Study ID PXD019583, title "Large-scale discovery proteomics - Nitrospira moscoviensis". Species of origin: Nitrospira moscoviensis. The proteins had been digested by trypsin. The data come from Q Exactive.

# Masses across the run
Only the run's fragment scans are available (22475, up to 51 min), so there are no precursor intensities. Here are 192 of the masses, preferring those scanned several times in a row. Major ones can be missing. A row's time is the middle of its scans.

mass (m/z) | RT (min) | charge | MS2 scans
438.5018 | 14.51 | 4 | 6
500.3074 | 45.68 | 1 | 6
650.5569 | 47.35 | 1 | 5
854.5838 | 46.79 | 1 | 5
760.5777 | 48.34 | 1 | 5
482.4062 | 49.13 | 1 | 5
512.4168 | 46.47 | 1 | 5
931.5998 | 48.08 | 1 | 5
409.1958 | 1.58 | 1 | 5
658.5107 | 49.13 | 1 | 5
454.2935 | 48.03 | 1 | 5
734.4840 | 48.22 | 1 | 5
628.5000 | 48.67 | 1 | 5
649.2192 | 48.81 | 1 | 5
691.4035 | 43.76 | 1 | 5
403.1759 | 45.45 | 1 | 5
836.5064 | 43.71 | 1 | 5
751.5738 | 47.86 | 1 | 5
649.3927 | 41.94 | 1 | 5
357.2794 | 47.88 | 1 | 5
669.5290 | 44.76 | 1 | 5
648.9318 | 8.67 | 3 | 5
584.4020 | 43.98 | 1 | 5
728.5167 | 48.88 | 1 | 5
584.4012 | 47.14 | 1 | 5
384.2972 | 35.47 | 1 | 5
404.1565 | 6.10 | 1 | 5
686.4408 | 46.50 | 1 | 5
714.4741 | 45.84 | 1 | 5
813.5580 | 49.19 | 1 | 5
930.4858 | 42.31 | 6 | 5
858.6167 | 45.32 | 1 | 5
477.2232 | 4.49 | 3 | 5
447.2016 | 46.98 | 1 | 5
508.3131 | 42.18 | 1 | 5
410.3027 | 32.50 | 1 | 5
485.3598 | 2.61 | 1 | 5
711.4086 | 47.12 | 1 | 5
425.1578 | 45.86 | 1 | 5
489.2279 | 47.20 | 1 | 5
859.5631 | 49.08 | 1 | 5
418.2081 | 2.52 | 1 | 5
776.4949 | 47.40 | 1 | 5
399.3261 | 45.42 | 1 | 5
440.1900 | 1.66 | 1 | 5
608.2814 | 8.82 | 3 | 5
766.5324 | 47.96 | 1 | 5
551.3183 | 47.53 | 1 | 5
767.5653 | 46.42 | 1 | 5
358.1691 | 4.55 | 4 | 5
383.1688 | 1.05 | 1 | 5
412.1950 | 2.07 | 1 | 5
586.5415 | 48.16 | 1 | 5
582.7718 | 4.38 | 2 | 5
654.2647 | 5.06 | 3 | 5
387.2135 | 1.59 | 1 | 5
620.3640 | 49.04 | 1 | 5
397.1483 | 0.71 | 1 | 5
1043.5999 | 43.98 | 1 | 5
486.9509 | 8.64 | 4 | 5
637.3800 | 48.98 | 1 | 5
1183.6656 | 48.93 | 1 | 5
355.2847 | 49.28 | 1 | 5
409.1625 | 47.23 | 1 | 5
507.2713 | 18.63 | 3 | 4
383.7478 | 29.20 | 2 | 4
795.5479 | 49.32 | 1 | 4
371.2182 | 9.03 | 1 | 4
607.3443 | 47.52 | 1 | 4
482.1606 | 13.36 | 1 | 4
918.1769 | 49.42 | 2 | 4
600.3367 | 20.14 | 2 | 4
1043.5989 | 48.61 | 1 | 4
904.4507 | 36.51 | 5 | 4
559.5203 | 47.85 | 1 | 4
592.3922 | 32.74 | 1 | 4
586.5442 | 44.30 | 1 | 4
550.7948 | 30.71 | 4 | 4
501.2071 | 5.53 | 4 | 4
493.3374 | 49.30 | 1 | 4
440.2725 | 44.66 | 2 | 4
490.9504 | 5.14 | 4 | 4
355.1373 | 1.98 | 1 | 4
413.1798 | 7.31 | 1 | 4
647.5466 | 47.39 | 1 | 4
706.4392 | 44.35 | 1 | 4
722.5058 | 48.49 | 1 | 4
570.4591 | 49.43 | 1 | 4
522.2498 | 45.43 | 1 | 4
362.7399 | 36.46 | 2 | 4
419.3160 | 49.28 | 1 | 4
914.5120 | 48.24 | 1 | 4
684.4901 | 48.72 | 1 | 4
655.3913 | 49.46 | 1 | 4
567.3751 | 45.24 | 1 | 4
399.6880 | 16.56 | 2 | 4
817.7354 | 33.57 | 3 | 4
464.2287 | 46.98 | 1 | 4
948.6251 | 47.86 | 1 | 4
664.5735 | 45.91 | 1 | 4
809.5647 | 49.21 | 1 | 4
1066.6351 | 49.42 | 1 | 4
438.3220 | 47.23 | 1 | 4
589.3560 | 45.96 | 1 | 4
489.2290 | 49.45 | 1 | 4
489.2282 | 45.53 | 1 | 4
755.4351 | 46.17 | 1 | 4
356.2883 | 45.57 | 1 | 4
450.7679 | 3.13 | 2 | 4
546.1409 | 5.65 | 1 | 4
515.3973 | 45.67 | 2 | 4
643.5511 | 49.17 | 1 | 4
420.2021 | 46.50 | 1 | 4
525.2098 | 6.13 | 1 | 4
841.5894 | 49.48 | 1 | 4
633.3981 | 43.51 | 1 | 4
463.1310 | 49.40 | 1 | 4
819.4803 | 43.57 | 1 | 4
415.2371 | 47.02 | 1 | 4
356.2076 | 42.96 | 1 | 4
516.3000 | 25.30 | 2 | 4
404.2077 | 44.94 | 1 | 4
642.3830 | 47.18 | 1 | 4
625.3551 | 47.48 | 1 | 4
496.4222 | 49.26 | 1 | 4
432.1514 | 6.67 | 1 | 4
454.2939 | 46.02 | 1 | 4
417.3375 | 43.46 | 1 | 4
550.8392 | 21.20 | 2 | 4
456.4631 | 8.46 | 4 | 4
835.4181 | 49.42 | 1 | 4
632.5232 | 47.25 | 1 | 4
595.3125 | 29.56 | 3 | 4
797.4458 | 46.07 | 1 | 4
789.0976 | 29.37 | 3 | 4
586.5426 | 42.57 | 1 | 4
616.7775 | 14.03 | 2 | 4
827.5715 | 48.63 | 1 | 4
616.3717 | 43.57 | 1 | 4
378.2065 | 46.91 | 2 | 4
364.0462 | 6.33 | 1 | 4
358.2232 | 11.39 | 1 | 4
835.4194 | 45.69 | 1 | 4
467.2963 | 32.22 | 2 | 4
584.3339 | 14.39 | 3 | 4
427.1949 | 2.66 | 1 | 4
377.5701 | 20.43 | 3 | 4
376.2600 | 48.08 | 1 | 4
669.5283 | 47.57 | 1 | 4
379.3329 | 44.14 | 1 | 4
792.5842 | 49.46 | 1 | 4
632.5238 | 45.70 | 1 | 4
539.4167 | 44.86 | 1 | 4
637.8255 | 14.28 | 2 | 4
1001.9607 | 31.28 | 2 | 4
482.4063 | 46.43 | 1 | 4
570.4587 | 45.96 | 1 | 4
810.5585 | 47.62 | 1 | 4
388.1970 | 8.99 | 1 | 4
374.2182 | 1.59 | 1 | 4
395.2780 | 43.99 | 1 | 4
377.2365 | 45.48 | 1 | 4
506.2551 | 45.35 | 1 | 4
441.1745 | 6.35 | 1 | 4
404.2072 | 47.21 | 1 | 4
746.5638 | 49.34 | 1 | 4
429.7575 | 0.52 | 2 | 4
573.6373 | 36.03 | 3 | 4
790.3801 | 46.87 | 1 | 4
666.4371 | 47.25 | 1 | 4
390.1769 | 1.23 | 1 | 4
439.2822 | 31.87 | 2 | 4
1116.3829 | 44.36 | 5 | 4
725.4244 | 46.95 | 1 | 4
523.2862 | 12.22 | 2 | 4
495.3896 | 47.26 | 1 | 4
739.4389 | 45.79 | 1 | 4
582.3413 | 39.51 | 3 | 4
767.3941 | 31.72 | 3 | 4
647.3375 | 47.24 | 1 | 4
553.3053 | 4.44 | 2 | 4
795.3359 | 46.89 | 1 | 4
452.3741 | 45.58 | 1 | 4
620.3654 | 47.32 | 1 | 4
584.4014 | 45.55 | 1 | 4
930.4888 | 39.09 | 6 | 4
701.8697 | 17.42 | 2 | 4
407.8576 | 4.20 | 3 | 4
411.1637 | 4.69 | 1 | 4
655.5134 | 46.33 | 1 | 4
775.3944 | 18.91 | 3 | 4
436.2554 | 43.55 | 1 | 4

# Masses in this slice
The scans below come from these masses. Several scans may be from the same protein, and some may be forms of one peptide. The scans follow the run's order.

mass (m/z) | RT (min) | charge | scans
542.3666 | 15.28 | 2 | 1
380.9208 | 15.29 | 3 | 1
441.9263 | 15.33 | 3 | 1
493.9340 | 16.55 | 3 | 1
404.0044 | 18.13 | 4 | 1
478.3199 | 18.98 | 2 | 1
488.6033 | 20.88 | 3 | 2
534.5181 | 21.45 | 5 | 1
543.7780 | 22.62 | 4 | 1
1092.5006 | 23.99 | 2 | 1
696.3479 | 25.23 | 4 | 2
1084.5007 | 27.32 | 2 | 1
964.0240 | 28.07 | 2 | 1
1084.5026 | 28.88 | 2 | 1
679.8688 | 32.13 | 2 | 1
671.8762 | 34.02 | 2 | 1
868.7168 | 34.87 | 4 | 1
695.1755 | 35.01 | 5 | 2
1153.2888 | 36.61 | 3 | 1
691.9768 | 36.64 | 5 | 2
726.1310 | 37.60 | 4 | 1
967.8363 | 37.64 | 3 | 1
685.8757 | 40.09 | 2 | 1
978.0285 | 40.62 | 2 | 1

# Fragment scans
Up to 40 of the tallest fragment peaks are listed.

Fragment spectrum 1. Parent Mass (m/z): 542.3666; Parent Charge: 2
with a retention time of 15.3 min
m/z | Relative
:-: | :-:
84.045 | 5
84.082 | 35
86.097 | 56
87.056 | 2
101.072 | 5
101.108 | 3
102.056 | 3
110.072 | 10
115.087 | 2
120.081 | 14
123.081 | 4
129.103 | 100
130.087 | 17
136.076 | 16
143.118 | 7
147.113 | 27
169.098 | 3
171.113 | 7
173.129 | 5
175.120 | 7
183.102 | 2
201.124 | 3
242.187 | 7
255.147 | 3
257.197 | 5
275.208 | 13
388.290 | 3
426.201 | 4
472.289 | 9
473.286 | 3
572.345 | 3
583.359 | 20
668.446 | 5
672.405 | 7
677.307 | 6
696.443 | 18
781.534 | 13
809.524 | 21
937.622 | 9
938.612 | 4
Rank 1: RAILEILKK
Match probability: 99%
Runners-up: n/a
From: Small ribosomal subunit protein uS8 (rpsH, A0A0K2G9M0)
Peak assignments:
  84.045 immonium E-H2O
  84.082 immonium K-NH3
  86.097 immonium L/I
  101.108 immonium K
  102.056 immonium E
  129.103 y1-H2O
  130.087 y1-NH3
  147.113 y1
  257.197 y2-H2O
  275.208 y2
  388.290 y3
  583.359 b5
  668.446 a6
  696.443 b6
  781.534 a7
  809.524 b7
  937.622 b8

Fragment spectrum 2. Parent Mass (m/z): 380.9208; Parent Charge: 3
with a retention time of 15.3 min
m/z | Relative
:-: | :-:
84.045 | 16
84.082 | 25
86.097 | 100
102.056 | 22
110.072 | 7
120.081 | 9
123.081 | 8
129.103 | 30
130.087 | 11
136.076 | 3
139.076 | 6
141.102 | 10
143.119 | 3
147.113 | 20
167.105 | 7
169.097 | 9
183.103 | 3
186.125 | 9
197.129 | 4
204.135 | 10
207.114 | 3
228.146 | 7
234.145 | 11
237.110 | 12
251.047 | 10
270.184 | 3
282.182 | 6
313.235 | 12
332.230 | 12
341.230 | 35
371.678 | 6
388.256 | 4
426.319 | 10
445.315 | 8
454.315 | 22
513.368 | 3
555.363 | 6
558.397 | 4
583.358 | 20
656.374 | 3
Compared with scan 1, this peptide measures about 57.02 Da heavier. Shared peaks include scan 1's b5 and y1. Shifted by that mass: that scan's y2 to 332.230, y3 to 445.315.
Rank 1: RAILEILK(+57.02)K
Match probability: 75%
Runners-up: n/a
From: Small ribosomal subunit protein uS8 (rpsH, A0A0K2G9M0), if the peptide is right
Peak assignments:
  84.045 immonium E-H2O
  84.082 immonium K-NH3
  86.097 immonium L/I
  102.056 immonium E
  129.103 y1-H2O
  130.087 y1-NH3
  147.113 y1
  228.146 b2
  313.235 a3
  332.230 y2
  341.230 b3
  426.319 a4
  445.315 y3
  454.315 b4
  555.363 a5
  558.397 y4
  583.358 b5

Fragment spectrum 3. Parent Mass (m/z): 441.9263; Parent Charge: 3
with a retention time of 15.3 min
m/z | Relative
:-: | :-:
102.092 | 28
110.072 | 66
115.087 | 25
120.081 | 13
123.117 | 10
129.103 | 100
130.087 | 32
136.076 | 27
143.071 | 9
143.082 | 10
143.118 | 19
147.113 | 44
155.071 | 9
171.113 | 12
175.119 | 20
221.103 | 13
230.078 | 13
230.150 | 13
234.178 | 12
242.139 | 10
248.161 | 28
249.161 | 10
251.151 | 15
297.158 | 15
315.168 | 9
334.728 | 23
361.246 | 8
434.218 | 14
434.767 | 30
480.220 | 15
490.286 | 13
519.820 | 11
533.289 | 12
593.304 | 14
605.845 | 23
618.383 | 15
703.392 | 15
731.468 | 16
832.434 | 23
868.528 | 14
Rank 1: IGDGIHLKEITK
Match probability: 99%
Runners-up: n/a
From: Large ribosomal subunit protein bL25 (rplY, A0A0K2G7Z5)
Peak assignments:
  110.072 immonium H
  129.103 y1-H2O
  130.087 y1-NH3
  143.118 a2
  147.113 y1
  171.113 b2
  230.078 int. GDG
  230.150 y2-H2O
  248.161 y2
  251.151 int. IH
  297.158 b6++
  361.246 y3
  434.767 y7++
  490.286 y4
  519.820 y9++
  593.304 b6
  605.845 y11++
  618.383 y5
  731.468 y6
  868.528 y7

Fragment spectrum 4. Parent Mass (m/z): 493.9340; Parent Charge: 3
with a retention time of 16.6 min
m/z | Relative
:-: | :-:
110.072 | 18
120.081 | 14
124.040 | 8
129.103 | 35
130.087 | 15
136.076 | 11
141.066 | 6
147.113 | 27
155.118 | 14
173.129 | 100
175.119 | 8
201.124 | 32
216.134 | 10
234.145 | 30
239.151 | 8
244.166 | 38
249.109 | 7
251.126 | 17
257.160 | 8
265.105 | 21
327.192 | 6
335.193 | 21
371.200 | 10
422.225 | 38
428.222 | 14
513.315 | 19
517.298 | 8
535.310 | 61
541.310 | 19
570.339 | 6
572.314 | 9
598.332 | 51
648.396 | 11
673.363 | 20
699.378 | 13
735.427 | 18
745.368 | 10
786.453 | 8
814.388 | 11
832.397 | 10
Rank 1: VRN(+0.98)GIGM(+15.99)SILSTSK
Match probability: 90%
Runners-up: n/a
From: Small ribosomal subunit protein uS8 (rpsH, A0A0K2G9M0)
Peak assignments:
  129.103 y1-H2O
  130.087 y1-NH3
  147.113 y1
  173.129 int. SI-CO
  201.124 int. SI
  216.134 y2-H2O
  234.145 y2
  239.151 b2-NH3
  335.193 y3
  371.200 b3
  422.225 y4
  428.222 b4
  513.315 a5
  517.298 y5-H2O
  535.310 y5
  541.310 b5
  570.339 a6
  598.332 b6
  648.396 y6
  735.427 y7
  745.368 b7
  814.388 b8-H2O
  832.397 b8

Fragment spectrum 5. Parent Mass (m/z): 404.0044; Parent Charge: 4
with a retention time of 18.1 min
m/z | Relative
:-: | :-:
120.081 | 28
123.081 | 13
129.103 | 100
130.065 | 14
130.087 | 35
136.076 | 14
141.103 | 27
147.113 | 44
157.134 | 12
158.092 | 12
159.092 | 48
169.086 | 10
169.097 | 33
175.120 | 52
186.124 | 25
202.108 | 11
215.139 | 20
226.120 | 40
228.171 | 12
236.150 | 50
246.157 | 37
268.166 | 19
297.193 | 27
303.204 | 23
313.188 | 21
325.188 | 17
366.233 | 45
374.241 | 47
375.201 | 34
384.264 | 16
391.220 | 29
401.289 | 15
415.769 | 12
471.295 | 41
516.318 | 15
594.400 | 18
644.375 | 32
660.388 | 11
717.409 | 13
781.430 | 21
Rank 1: (+57.02)-VKVPIHVVGGVPAGVK
Match probability: 55%
Runners-up: VK(+57.02)VPIHVVGGVPAGVK [15%]
These differ only in where the modification sits.
From: Large ribosomal subunit protein bL25 (rplY, A0A0K2G7Z5), if the peptide is right
Peak assignments (top candidate):
  129.103 a1
  130.087 y1-NH3
  141.103 int. PA-CO
  147.113 y1
  169.097 int. PA
  226.120 int. PAG
  228.171 y2-H2O
  236.150 y5++
  268.166 b2-NH3
  303.204 y3
  313.188 int. VVGG
  325.188 int. GVPA
  366.233 b6++
  374.241 y4
  384.264 b3
  415.769 b7++
  471.295 y5
  594.400 b5

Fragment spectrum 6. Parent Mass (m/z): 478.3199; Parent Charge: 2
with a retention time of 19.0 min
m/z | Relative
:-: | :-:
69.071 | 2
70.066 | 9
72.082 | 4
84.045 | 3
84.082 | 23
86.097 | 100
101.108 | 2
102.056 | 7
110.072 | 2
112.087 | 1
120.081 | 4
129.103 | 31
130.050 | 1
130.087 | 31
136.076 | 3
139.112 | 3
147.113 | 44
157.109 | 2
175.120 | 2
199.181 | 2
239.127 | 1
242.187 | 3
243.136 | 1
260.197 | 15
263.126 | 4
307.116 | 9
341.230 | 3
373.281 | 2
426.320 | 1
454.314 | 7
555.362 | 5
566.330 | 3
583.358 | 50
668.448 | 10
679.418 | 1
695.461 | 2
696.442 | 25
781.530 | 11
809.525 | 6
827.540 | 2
Compared with scan 1, the neutral mass is about 128.09 Da lighter. The peaks in common include that scan's b5, b6, b7 and y1. Moved by the same mass: that scan's y3 to 260.197 (y2 here).
Rank 1: RAILEILK
Match probability: 99%
Runners-up: n/a
From: Small ribosomal subunit protein uS8 (rpsH, A0A0K2G9M0)
Peak assignments:
  84.045 immonium E-H2O
  84.082 immonium K-NH3
  86.097 immonium L/I
  101.108 immonium K
  102.056 immonium E
  112.087 immonium R-NH3
  129.103 y1-H2O
  130.087 y1-NH3
  147.113 y1
  242.187 y2-H2O
  243.136 int. LE
  260.197 y2
  341.230 b3
  373.281 y3
  426.320 a4
  454.314 b4
  555.362 a5
  566.330 b5-NH3
  583.358 b5
  668.448 a6
  679.418 b6-NH3
  696.442 b6
  781.530 a7
  809.525 b7

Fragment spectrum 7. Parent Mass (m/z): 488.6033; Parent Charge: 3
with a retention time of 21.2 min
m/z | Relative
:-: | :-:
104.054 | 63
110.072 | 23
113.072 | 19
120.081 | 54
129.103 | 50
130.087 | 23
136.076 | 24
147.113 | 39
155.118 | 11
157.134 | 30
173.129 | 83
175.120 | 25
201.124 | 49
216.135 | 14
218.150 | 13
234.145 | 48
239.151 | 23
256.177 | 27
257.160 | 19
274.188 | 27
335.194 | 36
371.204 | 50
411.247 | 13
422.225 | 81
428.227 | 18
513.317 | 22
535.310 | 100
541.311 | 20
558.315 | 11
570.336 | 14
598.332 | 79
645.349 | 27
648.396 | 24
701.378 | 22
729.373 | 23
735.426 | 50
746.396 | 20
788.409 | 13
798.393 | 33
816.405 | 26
Compared with scan 4, the neutral mass is about 15.99 Da lighter. Recurring here: scan 4's b6, y1, y2, y3, y4, y5, y6 and y7. Shifted by that mass: scan 4's b7 to 729.373, b8 to 816.405.
Rank 1: VRN(+0.98)GIGMSILSTSK
Match probability: 98%
Runners-up: n/a
From: Small ribosomal subunit protein uS8 (rpsH, A0A0K2G9M0)
Peak assignments:
  104.054 immonium M
  129.103 y1-H2O
  130.087 y1-NH3
  147.113 y1
  173.129 int. SI-CO
  201.124 int. SI
  216.135 y2-H2O
  234.145 y2
  239.151 b2-NH3
  256.177 b2
  335.194 y3
  371.204 b3
  422.225 y4
  428.227 b4
  513.317 a5
  535.310 y5
  541.311 b5
  570.336 a6
  598.332 b6
  648.396 y6
  701.378 a7
  729.373 b7
  735.426 y7
  788.409 a8
  798.393 b8-H2O
  816.405 b8

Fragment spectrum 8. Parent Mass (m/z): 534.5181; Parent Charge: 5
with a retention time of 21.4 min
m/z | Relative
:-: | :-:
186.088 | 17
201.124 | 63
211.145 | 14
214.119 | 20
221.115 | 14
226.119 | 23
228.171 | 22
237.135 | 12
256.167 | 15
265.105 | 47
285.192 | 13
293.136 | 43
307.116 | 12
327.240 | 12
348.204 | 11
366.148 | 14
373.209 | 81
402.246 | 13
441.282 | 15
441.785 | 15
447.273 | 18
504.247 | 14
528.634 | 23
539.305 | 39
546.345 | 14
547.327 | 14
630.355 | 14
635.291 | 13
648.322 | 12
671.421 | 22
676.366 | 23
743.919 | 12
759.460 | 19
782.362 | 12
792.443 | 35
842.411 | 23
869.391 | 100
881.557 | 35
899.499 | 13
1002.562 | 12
Rank 1: VKVPIHVVGGVPAGVKEGGVLHHNLR
Match probability: 90%
Runners-up: n/a
From: Large ribosomal subunit protein bL25 (rplY, A0A0K2G7Z5)
Peak assignments:
  211.145 b2-NH3
  214.119 int. VGG
  226.119 int. PAG
  228.171 b2
  256.167 int. VVG
  285.192 int. GVK
  327.240 b3
  348.204 int. PIH
  402.246 y3
  447.273 int. VPIH
  528.634 y15+++
  539.305 y4
  546.345 int. PIHVV
  630.355 y11++
  676.366 y5
  743.919 y14++
  792.443 y15++
  1002.562 y9

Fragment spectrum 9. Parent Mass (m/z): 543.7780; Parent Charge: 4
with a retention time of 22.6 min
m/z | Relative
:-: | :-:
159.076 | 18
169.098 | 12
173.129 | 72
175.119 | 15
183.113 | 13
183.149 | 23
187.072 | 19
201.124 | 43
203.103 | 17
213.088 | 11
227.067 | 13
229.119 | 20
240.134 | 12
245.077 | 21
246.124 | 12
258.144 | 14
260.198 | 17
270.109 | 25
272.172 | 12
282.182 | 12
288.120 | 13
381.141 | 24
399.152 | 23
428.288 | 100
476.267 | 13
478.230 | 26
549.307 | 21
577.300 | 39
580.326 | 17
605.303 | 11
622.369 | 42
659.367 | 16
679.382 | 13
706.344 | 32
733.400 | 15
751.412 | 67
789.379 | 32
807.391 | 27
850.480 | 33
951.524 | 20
Rank 1: KEGYVETVEDATVEGHPALK
Match probability: 99%
Runners-up: n/a
From: Small ribosomal subunit protein uS8 (rpsH, A0A0K2G9M0)
Peak assignments:
  159.076 int. EG-CO
  169.098 int. PA
  173.129 int. TV-CO
  183.113 int. TV-H2O
  187.072 int. EG
  201.124 int. TV
  227.067 int. ED-H2O
  229.119 int. VE
  240.134 b2-H2O
  245.077 int. ED
  258.144 b2
  260.198 y2
  270.109 int. DAT-H2O
  282.182 int. PAL
  288.120 int. DAT
  428.288 y4
  476.267 y9++
  478.230 b4
  549.307 a5
  577.300 b5
  622.369 y6
  706.344 b6
  733.400 y7-H2O
  751.412 y7
  789.379 b7-H2O
  807.391 b7
  850.480 y8
  951.524 y9

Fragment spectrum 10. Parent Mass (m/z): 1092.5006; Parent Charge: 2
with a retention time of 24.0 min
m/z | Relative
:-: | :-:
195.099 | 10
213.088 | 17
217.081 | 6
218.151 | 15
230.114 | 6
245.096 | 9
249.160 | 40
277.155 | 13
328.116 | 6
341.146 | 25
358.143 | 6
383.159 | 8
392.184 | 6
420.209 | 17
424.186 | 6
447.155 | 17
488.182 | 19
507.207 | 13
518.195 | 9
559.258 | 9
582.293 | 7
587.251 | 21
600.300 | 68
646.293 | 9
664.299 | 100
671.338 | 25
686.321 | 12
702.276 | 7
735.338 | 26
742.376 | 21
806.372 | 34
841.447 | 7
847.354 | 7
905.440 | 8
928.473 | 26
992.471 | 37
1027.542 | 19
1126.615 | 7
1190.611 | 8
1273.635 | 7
Rank 1: YLDDPDQM(+15.99)VVSVAAPM(+15.99)SDAK
Match probability: 99%
Runners-up: n/a
From: Large ribosomal subunit protein bL25 (rplY, A0A0K2G7Z5)
Peak assignments:
  213.088 int. DP
  218.151 y2
  245.096 int. PM(+15.99)
  249.160 a2
  277.155 b2
  328.116 int. DDP
  341.146 int. PDQ
  392.184 b3
  420.209 y4
  447.155 int. PM(+15.99)SD
  488.182 int. PDQM(+15.99)
  507.207 b4
  518.195 int. PM(+15.99)SDA
  587.251 int. PDQM(+15.99)V
  600.300 y6-CH4SO
  646.293 y6-H2O
  664.299 y6
  671.338 y7-CH4SO
  686.321 int. PDQM(+15.99)VV
  735.338 y7
  742.376 y8-CH4SO
  806.372 y8
  841.447 y9-CH4SO
  847.354 b7
  905.440 y9
  928.473 y10-CH4SO
  992.471 y10
  1027.542 y11-CH4SO
  1126.615 y12-CH4SO
  1190.611 y12

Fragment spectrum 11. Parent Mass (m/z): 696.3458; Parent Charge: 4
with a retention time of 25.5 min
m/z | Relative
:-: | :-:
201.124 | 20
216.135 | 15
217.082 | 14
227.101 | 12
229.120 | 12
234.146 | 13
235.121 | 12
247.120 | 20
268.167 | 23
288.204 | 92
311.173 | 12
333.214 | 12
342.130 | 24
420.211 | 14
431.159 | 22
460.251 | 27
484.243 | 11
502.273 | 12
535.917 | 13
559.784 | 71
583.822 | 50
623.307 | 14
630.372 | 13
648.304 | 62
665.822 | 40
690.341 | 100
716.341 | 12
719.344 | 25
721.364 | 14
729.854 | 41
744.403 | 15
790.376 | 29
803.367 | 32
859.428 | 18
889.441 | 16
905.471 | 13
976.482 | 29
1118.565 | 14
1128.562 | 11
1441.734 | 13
Rank 1: REGIRYLDDPDQM(+15.99)VVSVAAPMSDAK isolated at M+3
Match probability: 90%
Runners-up: n/a
From: Large ribosomal subunit protein bL25 (rplY, A0A0K2G7Z5)
Peak assignments:
  201.124 y2-NH3
  229.120 int. LD
  420.211 y4
  431.159 int. PMSD
  502.273 b8++
  535.917 b13+++
  559.784 b9++
  648.304 y6
  665.822 b11++
  719.344 y7
  729.854 b12++
  790.376 y8
  803.367 b13++
  889.441 y9
  976.482 y10
  1118.565 b9

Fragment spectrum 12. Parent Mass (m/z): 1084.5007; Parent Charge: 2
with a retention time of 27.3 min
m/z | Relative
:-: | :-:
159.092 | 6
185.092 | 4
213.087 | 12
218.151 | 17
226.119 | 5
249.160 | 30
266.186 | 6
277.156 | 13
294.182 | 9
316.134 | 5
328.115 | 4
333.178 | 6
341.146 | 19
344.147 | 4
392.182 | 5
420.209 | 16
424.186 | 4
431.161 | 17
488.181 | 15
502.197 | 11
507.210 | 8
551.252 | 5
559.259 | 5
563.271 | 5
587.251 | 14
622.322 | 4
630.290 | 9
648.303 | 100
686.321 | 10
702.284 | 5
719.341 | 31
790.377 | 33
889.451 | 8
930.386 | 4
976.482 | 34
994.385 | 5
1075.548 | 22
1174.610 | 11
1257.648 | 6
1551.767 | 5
Relative to scan 10, the neutral mass is about 16.00 Da lighter. Shared peaks include scan 10's b2, b3, b4, y2 and y4. Shifted by that mass: that scan's y6 to 648.303, y7 to 719.341, y8 to 790.377, y9 to 889.451, y10 to 976.482.
Rank 1: YLDDPDQM(+15.99)VVSVAAPMSDAK
Match probability: 99%
Runners-up: n/a
From: Large ribosomal subunit protein bL25 (rplY, A0A0K2G7Z5)
Peak assignments:
  185.092 int. DP-CO
  213.087 int. DP
  218.151 y2
  249.160 a2
  277.156 b2
  316.134 int. PMS
  328.115 int. DDP
  333.178 y3
  341.146 int. PDQ
  344.147 int. LDD
  392.182 b3
  420.209 y4
  431.161 int. PMSD
  488.181 int. PDQM(+15.99)
  502.197 int. PMSDA
  507.210 b4
  551.252 y5
  587.251 int. PDQM(+15.99)V
  630.290 y6-H2O
  648.303 y6
  686.321 int. PDQM(+15.99)VV
  719.341 y7
  790.377 y8
  889.451 y9
  930.386 b8-CH4SO
  976.482 y10
  994.385 b8
  1075.548 y11
  1174.610 y12
  1257.648 y13-CH4SO

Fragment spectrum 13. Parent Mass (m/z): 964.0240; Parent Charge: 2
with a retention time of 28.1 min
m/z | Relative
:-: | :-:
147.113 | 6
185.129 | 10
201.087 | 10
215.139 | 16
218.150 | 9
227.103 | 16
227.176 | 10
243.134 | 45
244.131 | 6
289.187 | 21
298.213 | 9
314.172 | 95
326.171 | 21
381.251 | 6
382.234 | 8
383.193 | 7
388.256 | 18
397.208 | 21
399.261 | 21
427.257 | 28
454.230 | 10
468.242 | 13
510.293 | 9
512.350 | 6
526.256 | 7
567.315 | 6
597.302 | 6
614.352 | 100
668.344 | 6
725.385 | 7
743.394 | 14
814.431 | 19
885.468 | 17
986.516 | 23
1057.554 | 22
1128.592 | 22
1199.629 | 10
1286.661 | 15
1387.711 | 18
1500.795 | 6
Rank 1: LEALLTSAAATAAEPEVAAK
Match probability: 99%
Runners-up: n/a
From: Large ribosomal subunit protein bL25 (rplY, A0A0K2G7Z5)
Peak assignments:
  147.113 y1
  185.129 int. AL
  201.087 int. EA
  215.139 a2
  218.150 y2
  227.103 int. EP
  227.176 int. LL
  243.134 b2
  244.131 int. AAT
  289.187 y3
  298.213 int. ALL
  314.172 b3
  326.171 int. PEV
  388.256 y4
  397.208 int. PEVA
  399.261 a4
  427.257 b4
  614.352 y6
  725.385 y7-H2O
  743.394 y7
  814.431 y8
  885.468 y9
  986.516 y10
  1057.554 y11
  1128.592 y12
  1199.629 y13
  1286.661 y14
  1387.711 y15
  1500.795 y16

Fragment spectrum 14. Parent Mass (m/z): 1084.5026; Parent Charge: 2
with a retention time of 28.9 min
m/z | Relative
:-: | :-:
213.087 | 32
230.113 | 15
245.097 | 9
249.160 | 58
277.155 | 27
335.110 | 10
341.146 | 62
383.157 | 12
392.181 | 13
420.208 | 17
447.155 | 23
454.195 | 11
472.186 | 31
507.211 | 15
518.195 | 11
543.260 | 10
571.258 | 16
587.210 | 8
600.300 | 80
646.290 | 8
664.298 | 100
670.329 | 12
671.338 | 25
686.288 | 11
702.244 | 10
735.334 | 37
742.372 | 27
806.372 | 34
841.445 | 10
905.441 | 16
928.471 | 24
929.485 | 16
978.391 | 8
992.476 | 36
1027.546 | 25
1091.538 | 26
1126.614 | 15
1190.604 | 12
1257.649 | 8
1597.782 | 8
The same precursor as scan 12, but 2 min later. A modification may sit on another residue here, which would move the fragments between the two sites. The peaks in common include scan 12's b2, b3, b4 and y4.
Rank 1: YLDDPDQMVVSVAAPM(+15.99)SDAK
Match probability: 99%
Runners-up: n/a
From: Large ribosomal subunit protein bL25 (rplY, A0A0K2G7Z5)
Peak assignments:
  213.087 int. DP
  245.097 int. PM(+15.99)
  249.160 a2
  277.155 b2
  341.146 int. PDQ
  392.181 b3
  420.208 y4
  447.155 int. PM(+15.99)SD
  472.186 int. PDQM
  507.211 b4
  518.195 int. PM(+15.99)SDA
  571.258 int. PDQMV
  600.300 y6-CH4SO
  646.290 y6-H2O
  664.298 y6
  671.338 y7-CH4SO
  735.334 y7
  742.372 y8-CH4SO
  806.372 y8
  841.445 y9-CH4SO
  905.441 y9
  928.471 y10-CH4SO
  978.391 b8
  992.476 y10
  1027.546 y11-CH4SO
  1091.538 y11
  1126.614 y12-CH4SO
  1190.604 y12
  1257.649 y13-CH4SO
  1597.782 y16-CH4SO

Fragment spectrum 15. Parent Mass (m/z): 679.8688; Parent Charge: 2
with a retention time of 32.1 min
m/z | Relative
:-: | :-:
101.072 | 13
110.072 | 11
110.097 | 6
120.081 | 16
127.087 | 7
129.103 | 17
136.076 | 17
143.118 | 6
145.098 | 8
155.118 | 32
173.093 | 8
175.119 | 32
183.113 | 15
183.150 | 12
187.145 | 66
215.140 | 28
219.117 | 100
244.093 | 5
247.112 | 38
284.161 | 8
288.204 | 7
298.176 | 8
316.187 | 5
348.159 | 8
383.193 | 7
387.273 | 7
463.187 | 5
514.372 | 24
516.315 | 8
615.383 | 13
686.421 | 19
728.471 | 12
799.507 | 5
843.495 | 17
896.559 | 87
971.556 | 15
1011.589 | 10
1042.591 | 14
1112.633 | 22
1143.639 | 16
Rank 1: M(+15.99)VTDPIGDLLIR
Match probability: 90%
Runners-up: n/a
From: Small ribosomal subunit protein uS8 (rpsH, A0A0K2G9M0)
Peak assignments:
  175.119 y1
  183.113 b2-CH4SO
  219.117 a2
  247.112 b2
  284.161 b3-CH4SO
  288.204 y2
  348.159 b3
  383.193 int. DPIG
  463.187 b4
  514.372 y4
  686.421 y6
  799.507 y7
  896.559 y8
  1011.589 y9
  1112.633 y10
Likely also present: TLTAQDIVEVIR, 2+, precursor 679.39. Ions: b2 215.140, b3 316.187, y3 387.273, y4 516.315, y5 615.383, y6 728.471, y7 843.495, y8 971.556, y9 1042.591, y10 1143.639

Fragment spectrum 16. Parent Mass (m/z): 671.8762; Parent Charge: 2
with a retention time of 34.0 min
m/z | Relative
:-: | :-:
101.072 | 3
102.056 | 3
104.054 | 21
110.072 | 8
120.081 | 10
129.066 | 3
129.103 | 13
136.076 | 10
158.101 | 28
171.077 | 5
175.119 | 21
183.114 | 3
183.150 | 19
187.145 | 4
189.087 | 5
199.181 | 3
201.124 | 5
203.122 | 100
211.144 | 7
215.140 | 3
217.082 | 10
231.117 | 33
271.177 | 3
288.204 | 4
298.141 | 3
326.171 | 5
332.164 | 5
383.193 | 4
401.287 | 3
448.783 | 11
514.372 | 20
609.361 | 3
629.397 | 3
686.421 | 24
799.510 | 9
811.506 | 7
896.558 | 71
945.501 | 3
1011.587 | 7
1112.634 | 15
Against scan 15, the neutral mass is about 15.99 Da lighter. Recurring here: scan 15's y1, y2, y4, y6, y7, y8, y9 and y10. Shifted by that mass: that scan's b3 to 332.164.
Rank 1: MVTDPIGDLLIR
Match probability: 99%
Runners-up: n/a
From: Small ribosomal subunit protein uS8 (rpsH, A0A0K2G9M0)
Peak assignments:
  104.054 immonium M
  175.119 y1
  183.114 int. VT-H2O
  183.150 int. PI-CO
  189.087 int. TD-CO
  201.124 int. VT
  203.122 a2
  211.144 int. PI
  217.082 int. TD
  231.117 b2
  271.177 y2-NH3
  288.204 y2
  326.171 int. DPI
  332.164 b3
  383.193 int. DPIG
  401.287 y3
  448.783 y8++
  514.372 y4
  609.361 int. PIGDLL
  629.397 y5
  686.421 y6
  799.510 y7
  896.558 y8
  1011.587 y9
  1112.634 y10

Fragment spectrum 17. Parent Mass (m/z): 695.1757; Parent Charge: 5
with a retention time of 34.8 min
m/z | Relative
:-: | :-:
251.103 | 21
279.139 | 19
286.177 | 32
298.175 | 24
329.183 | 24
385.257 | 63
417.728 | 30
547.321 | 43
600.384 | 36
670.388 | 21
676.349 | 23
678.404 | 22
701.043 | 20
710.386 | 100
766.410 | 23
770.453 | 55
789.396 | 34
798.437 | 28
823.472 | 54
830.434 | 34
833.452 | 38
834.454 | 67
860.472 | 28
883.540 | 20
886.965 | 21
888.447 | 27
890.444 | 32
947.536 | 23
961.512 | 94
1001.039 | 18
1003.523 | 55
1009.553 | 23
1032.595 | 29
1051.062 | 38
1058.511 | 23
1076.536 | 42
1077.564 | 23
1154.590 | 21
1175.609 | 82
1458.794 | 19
Rank 1: TALLRDYQVDPVTGAVLHADLFEISM(+15.99)SKPIR
Match probability: 90%
Runners-up: n/a
From: Large ribosomal subunit protein bL25 (rplY, A0A0K2G7Z5)
Peak assignments:
  286.177 b3
  298.175 int. PVT
  329.183 int. VTGA
  385.257 y3
  417.728 y7++
  600.384 y5
  670.388 b6
  701.043 y19+++
  766.410 y21+++
  770.453 y7-CH4SO
  798.437 y14-CH4SO++
  830.434 y14++
  833.452 b7
  834.454 y7
  883.540 y8-CH4SO
  886.965 y15++
  947.536 y8
  961.512 b8
  1051.062 y19++
  1175.609 b10
  1458.794 y13-CH4SO

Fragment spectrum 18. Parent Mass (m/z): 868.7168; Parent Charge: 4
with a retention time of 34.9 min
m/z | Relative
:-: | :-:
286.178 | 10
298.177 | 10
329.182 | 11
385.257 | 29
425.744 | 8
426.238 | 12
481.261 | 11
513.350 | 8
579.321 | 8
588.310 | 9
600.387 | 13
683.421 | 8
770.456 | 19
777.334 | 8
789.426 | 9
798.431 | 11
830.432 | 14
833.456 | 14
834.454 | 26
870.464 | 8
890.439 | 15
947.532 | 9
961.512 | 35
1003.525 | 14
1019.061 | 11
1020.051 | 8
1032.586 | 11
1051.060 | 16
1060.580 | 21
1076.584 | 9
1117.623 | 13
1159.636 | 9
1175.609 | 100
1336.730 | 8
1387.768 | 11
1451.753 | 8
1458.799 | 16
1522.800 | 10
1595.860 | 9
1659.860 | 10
Same neutral mass as scan 17, at another charge and at about the same time. Shared peaks include that scan's b8, b10, y3, y5, y7, y8, y14++ and y19++.
Rank 1: TALLRDYQVDPVTGAVLHADLFEISM(+15.99)SKPIR
Match probability: 99%
Runners-up: n/a
From: Large ribosomal subunit protein bL25 (rplY, A0A0K2G7Z5)
Peak assignments:
  286.178 b3
  298.177 int. PVT
  329.182 int. VTGA
  385.257 y3
  426.238 int. PVTGA
  481.261 b8++
  513.350 y4
  588.310 b10++
  600.387 y5
  683.421 y6-CH4SO
  770.456 y7-CH4SO
  798.431 y14-CH4SO++
  830.432 y14++
  833.456 b7
  834.454 y7
  947.532 y8
  961.512 b8
  1019.061 y19-CH4SO++
  1032.586 a9
  1051.060 y19++
  1060.580 b9
  1076.584 y9
  1175.609 b10
  1336.730 y11
  1387.768 y12-CH4SO
  1451.753 y12
  1458.799 y13-CH4SO
  1522.800 y13
  1595.860 y14-CH4SO
  1659.860 y14

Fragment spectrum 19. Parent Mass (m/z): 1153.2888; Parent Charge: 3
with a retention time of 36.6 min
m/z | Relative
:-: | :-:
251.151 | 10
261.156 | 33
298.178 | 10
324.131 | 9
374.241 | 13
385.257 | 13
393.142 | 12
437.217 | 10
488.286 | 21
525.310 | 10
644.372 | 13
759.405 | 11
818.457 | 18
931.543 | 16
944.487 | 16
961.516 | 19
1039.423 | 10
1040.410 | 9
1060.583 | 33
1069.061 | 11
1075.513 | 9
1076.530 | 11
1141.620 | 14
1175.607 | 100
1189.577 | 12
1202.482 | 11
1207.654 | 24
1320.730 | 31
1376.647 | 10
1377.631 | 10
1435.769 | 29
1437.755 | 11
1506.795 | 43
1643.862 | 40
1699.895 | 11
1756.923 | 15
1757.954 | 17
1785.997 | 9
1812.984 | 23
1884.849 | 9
Rank 1: TALLRDYQVDPVTGAVLHADLFEISMSKPIR isolated at M+2
Match probability: 90%
Runners-up: n/a
From: Large ribosomal subunit protein bL25 (rplY, A0A0K2G7Z5)
Peak assignments:
  251.151 int. LH
  298.178 int. PVT
  324.131 int. HAD
  385.257 y3
  437.217 int. LHAD
  818.457 y7
  931.543 y8
  944.487 b8-NH3
  961.516 b8
  1060.583 b9
  1175.607 b10
  1207.654 y10
  1320.730 y11
  1435.769 y12
  1506.795 y13
  1643.862 y14
  1699.895 b16
  1756.923 y15
  1812.984 b17

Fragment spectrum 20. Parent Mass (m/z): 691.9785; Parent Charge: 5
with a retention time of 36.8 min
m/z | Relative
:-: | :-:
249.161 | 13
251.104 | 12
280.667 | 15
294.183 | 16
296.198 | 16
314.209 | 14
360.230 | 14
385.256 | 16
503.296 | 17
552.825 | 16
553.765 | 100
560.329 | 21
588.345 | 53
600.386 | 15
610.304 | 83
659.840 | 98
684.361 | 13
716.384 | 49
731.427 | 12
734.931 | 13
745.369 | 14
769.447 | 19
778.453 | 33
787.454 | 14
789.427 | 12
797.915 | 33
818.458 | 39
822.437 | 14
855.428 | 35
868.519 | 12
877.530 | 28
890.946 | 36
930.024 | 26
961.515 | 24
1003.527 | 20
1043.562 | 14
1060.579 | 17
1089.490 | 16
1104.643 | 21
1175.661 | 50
Compared with scan 18, this peptide measures about 15.98 Da lighter. Shared peaks include that scan's b8, b9, y3 and y5. Shifted by that mass, divided by the ion's charge: that scan's y7 to 818.458, y14++ to 822.437.
Rank 1: TALLRDYQVDPVTGAVLHADLFEISMSKPIR
Match probability: 60%
Runners-up: n/a
From: Large ribosomal subunit protein bL25 (rplY, A0A0K2G7Z5), if the peptide is right
Peak assignments:
  385.256 y3
  600.386 y5
  731.427 y6
  818.458 y7
  822.437 y14++
  961.515 b8
  1043.562 b9-NH3
  1060.579 b9

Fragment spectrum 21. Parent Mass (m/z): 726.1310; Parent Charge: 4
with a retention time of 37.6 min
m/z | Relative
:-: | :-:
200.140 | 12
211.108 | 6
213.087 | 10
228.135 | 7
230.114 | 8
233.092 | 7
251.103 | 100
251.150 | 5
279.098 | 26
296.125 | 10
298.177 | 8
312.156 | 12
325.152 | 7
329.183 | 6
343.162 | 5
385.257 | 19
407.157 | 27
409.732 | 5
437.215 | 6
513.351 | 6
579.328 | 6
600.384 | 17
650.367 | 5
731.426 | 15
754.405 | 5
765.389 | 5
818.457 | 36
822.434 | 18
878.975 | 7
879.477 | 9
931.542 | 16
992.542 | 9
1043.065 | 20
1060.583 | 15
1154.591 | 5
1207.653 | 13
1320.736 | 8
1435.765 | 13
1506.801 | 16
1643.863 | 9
Against scan 18, the neutral mass is about 570.34 Da lighter. Recurring here: that scan's y3, y4 and y5.
Rank 1: DYQVDPVTGAVLHADLFEISMSKPIR
Match probability: 99%
Runners-up: n/a
From: Large ribosomal subunit protein bL25 (rplY, A0A0K2G7Z5)
Peak assignments:
  200.140 int. QV-CO
  213.087 int. DP
  228.135 int. QV
  230.114 int. TGA
  251.103 a2
  251.150 int. LH
  279.098 b2
  298.177 int. PVT
  312.156 int. VDP
  329.183 int. VTGA
  343.162 int. QVD
  385.257 y3
  407.157 b3
  409.732 y7++
  437.215 int. LHAD
  513.351 y4
  600.384 y5
  731.426 y6
  818.457 y7
  822.434 y14++
  878.975 y15++
  879.477 y15++ 13C
  931.542 y8
  992.542 y18++
  1043.065 y19++
  1060.583 y9
  1207.653 y10
  1320.736 y11
  1435.765 y12
  1506.801 y13
  1643.863 y14

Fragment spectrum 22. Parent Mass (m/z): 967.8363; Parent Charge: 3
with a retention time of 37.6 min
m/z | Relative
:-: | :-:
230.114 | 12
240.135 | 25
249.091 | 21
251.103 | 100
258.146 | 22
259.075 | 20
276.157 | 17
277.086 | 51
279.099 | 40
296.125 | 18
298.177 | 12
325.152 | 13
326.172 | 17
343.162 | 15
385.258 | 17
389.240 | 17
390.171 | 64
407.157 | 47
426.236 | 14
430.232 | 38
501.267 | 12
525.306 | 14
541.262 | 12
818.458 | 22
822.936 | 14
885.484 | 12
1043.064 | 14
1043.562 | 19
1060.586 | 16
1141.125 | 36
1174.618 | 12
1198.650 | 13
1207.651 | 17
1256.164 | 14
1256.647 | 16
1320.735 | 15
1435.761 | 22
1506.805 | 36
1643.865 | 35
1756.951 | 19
The same neutral mass as scan 21, in a different charge state and at about the same time. Shared peaks include that scan's y7, y9, y10, y11, y12, y13, y14 and y19++.
Rank 1: DYQVDPVTGAVLHADLFEISMSKPIR
Match probability: 99%
Runners-up: n/a
From: Large ribosomal subunit protein bL25 (rplY, A0A0K2G7Z5)
Peak assignments:
  230.114 int. TGA
  240.135 int. VTG-H2O
  251.103 a2
  258.146 int. VTG
  279.099 b2
  298.177 int. PVT
  343.162 int. QVD
  385.258 y3
  407.157 b3
  426.236 int. PVTGA
  525.306 int. PVTGAV
  818.458 y7
  1043.064 y19++
  1043.562 y9-NH3
  1060.586 y9
  1141.125 y21++
  1198.650 y22++
  1207.651 y10
  1320.735 y11
  1435.761 y12
  1506.805 y13
  1643.865 y14
  1756.951 y15

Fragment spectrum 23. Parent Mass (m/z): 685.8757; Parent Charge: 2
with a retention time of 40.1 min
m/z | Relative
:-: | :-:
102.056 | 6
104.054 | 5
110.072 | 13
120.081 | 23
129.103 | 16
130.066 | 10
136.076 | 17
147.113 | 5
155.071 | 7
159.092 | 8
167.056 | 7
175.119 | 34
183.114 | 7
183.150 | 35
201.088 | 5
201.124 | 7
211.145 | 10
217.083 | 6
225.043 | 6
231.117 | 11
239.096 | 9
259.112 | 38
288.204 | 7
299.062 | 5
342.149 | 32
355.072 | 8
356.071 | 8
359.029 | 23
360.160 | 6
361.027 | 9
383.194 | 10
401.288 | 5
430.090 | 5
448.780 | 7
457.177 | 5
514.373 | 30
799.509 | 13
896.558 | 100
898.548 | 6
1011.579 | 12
Relative to scan 16, this peptide measures about 28.00 Da heavier. Recurring here: that scan's y1, y2, y3, y4, y7, y8, y8++ and y9. Shifted by that mass: scan 16's b2 to 259.112, b3 to 360.160.
Rank 1: (+27.99)-MVTDPIGDLLIR
Match probability: 80%
Runners-up: n/a
From: Small ribosomal subunit protein uS8 (rpsH, A0A0K2G9M0), if the peptide is right
Peak assignments:
  104.054 immonium M
  175.119 y1
  183.114 int. VT-H2O
  183.150 int. PI-CO
  201.124 int. VT
  211.145 int. PI
  217.083 int. TD
  231.117 a2
  259.112 b2
  288.204 y2
  342.149 b3-H2O
  360.160 b3
  383.194 int. DPIG
  401.288 y3
  448.780 y8++
  457.177 b4-H2O
  514.373 y4
  799.509 y7
  896.558 y8
  1011.579 y9

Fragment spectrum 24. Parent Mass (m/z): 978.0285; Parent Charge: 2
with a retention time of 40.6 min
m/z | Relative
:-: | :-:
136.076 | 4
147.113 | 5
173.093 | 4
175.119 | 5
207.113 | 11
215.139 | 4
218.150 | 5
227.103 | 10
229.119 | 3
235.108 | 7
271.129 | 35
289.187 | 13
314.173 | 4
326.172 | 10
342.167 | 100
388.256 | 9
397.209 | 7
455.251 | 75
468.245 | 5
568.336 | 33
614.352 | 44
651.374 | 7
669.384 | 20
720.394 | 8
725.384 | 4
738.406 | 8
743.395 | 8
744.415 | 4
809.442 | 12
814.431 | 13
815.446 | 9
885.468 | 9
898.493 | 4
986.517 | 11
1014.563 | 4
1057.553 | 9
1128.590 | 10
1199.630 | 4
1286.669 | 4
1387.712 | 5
Compared with scan 13, the neutral mass is about 28.01 Da heavier. The peaks in common include that scan's y8, y9, y10, y11, y12, y13, y14 and y15.
Rank 1: (+27.99)-LEALLTSAAATAAEPEVAAK
Match probability: 90%
Runners-up: n/a
From: Large ribosomal subunit protein bL25 (rplY, A0A0K2G7Z5)
Peak assignments:
  147.113 y1
  173.093 int. AT
  215.139 int. LT
  218.150 y2
  227.103 int. EP
  229.119 int. EV
  271.129 b2
  289.187 y3
  314.173 a3
  326.172 int. PEV
  342.167 b3
  388.256 y4
  397.209 int. PEVA
  455.251 b4
  468.245 int. PEVAA
  568.336 b5
  614.352 y6
  651.374 b6-H2O
  669.384 b6
  725.384 y7-H2O
  738.406 b7-H2O
  743.395 y7
  809.442 b8-H2O
  814.431 y8
  885.468 y9
  898.493 b9
  986.517 y10
  1057.553 y11
  1128.590 y12
  1199.630 y13
  1286.669 y14
  1387.712 y15

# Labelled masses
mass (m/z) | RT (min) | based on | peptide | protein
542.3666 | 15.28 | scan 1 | RAILEILKK | rpsH
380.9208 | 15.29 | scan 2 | RAILEILK(+57.02)K (uncertain) | rpsH, if the peptide is right
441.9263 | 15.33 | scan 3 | IGDGIHLKEITK | rplY
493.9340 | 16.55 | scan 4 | VRN(+0.98)GIGM(+15.99)SILSTSK | rpsH
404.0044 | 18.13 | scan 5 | (+57.02)-VKVPIHVVGGVPAGVK (uncertain) | rplY, if the peptide is right
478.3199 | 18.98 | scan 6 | RAILEILK | rpsH
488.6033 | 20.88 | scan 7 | VRN(+0.98)GIGMSILSTSK | rpsH
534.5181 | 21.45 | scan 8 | VKVPIHVVGGVPAGVKEGGVLHHNLR | rplY
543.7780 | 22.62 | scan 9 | KEGYVETVEDATVEGHPALK | rpsH
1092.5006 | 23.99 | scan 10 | YLDDPDQM(+15.99)VVSVAAPM(+15.99)SDAK | rplY
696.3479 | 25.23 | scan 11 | REGIRYLDDPDQM(+15.99)VVSVAAPMSDAK isolated at M+3 | rplY
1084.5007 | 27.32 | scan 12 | YLDDPDQM(+15.99)VVSVAAPMSDAK | rplY
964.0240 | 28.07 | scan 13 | LEALLTSAAATAAEPEVAAK | rplY
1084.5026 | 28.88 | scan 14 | YLDDPDQMVVSVAAPM(+15.99)SDAK | rplY
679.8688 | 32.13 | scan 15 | M(+15.99)VTDPIGDLLIR | rpsH
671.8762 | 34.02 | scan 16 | MVTDPIGDLLIR | rpsH
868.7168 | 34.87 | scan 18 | TALLRDYQVDPVTGAVLHADLFEISM(+15.99)SKPIR | rplY
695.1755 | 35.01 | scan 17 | TALLRDYQVDPVTGAVLHADLFEISM(+15.99)SKPIR | rplY
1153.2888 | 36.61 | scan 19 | TALLRDYQVDPVTGAVLHADLFEISMSKPIR isolated at M+2 | rplY
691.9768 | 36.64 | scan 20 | TALLRDYQVDPVTGAVLHADLFEISMSKPIR (uncertain) | rplY, if the peptide is right
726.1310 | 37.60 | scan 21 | DYQVDPVTGAVLHADLFEISMSKPIR | rplY
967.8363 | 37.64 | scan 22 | DYQVDPVTGAVLHADLFEISMSKPIR | rplY
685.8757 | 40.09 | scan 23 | (+27.99)-MVTDPIGDLLIR (uncertain) | rpsH, if the peptide is right
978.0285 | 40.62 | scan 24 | (+27.99)-LEALLTSAAATAAEPEVAAK | rplY

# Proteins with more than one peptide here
- Scans 1, 4, 6, 7, 9, 15 and 16: 5 peptides of Small ribosomal subunit protein uS8 (rpsH, A0A0K2G9M0). These scans cover residues 1-12, 33-60 and 96-109 of its 131 residues. Scans 2 and 23 may belong here too.
- Scans 3, 8, 10, 11, 12, 13, 14, 17, 18, 19, 21, 22 and 24: 7 peptides of Large ribosomal subunit protein bL25 (rplY, A0A0K2G7Z5). These scans cover residues 75-131 and 155-211 of its 260 residues. Scans 5 and 20 may belong here too.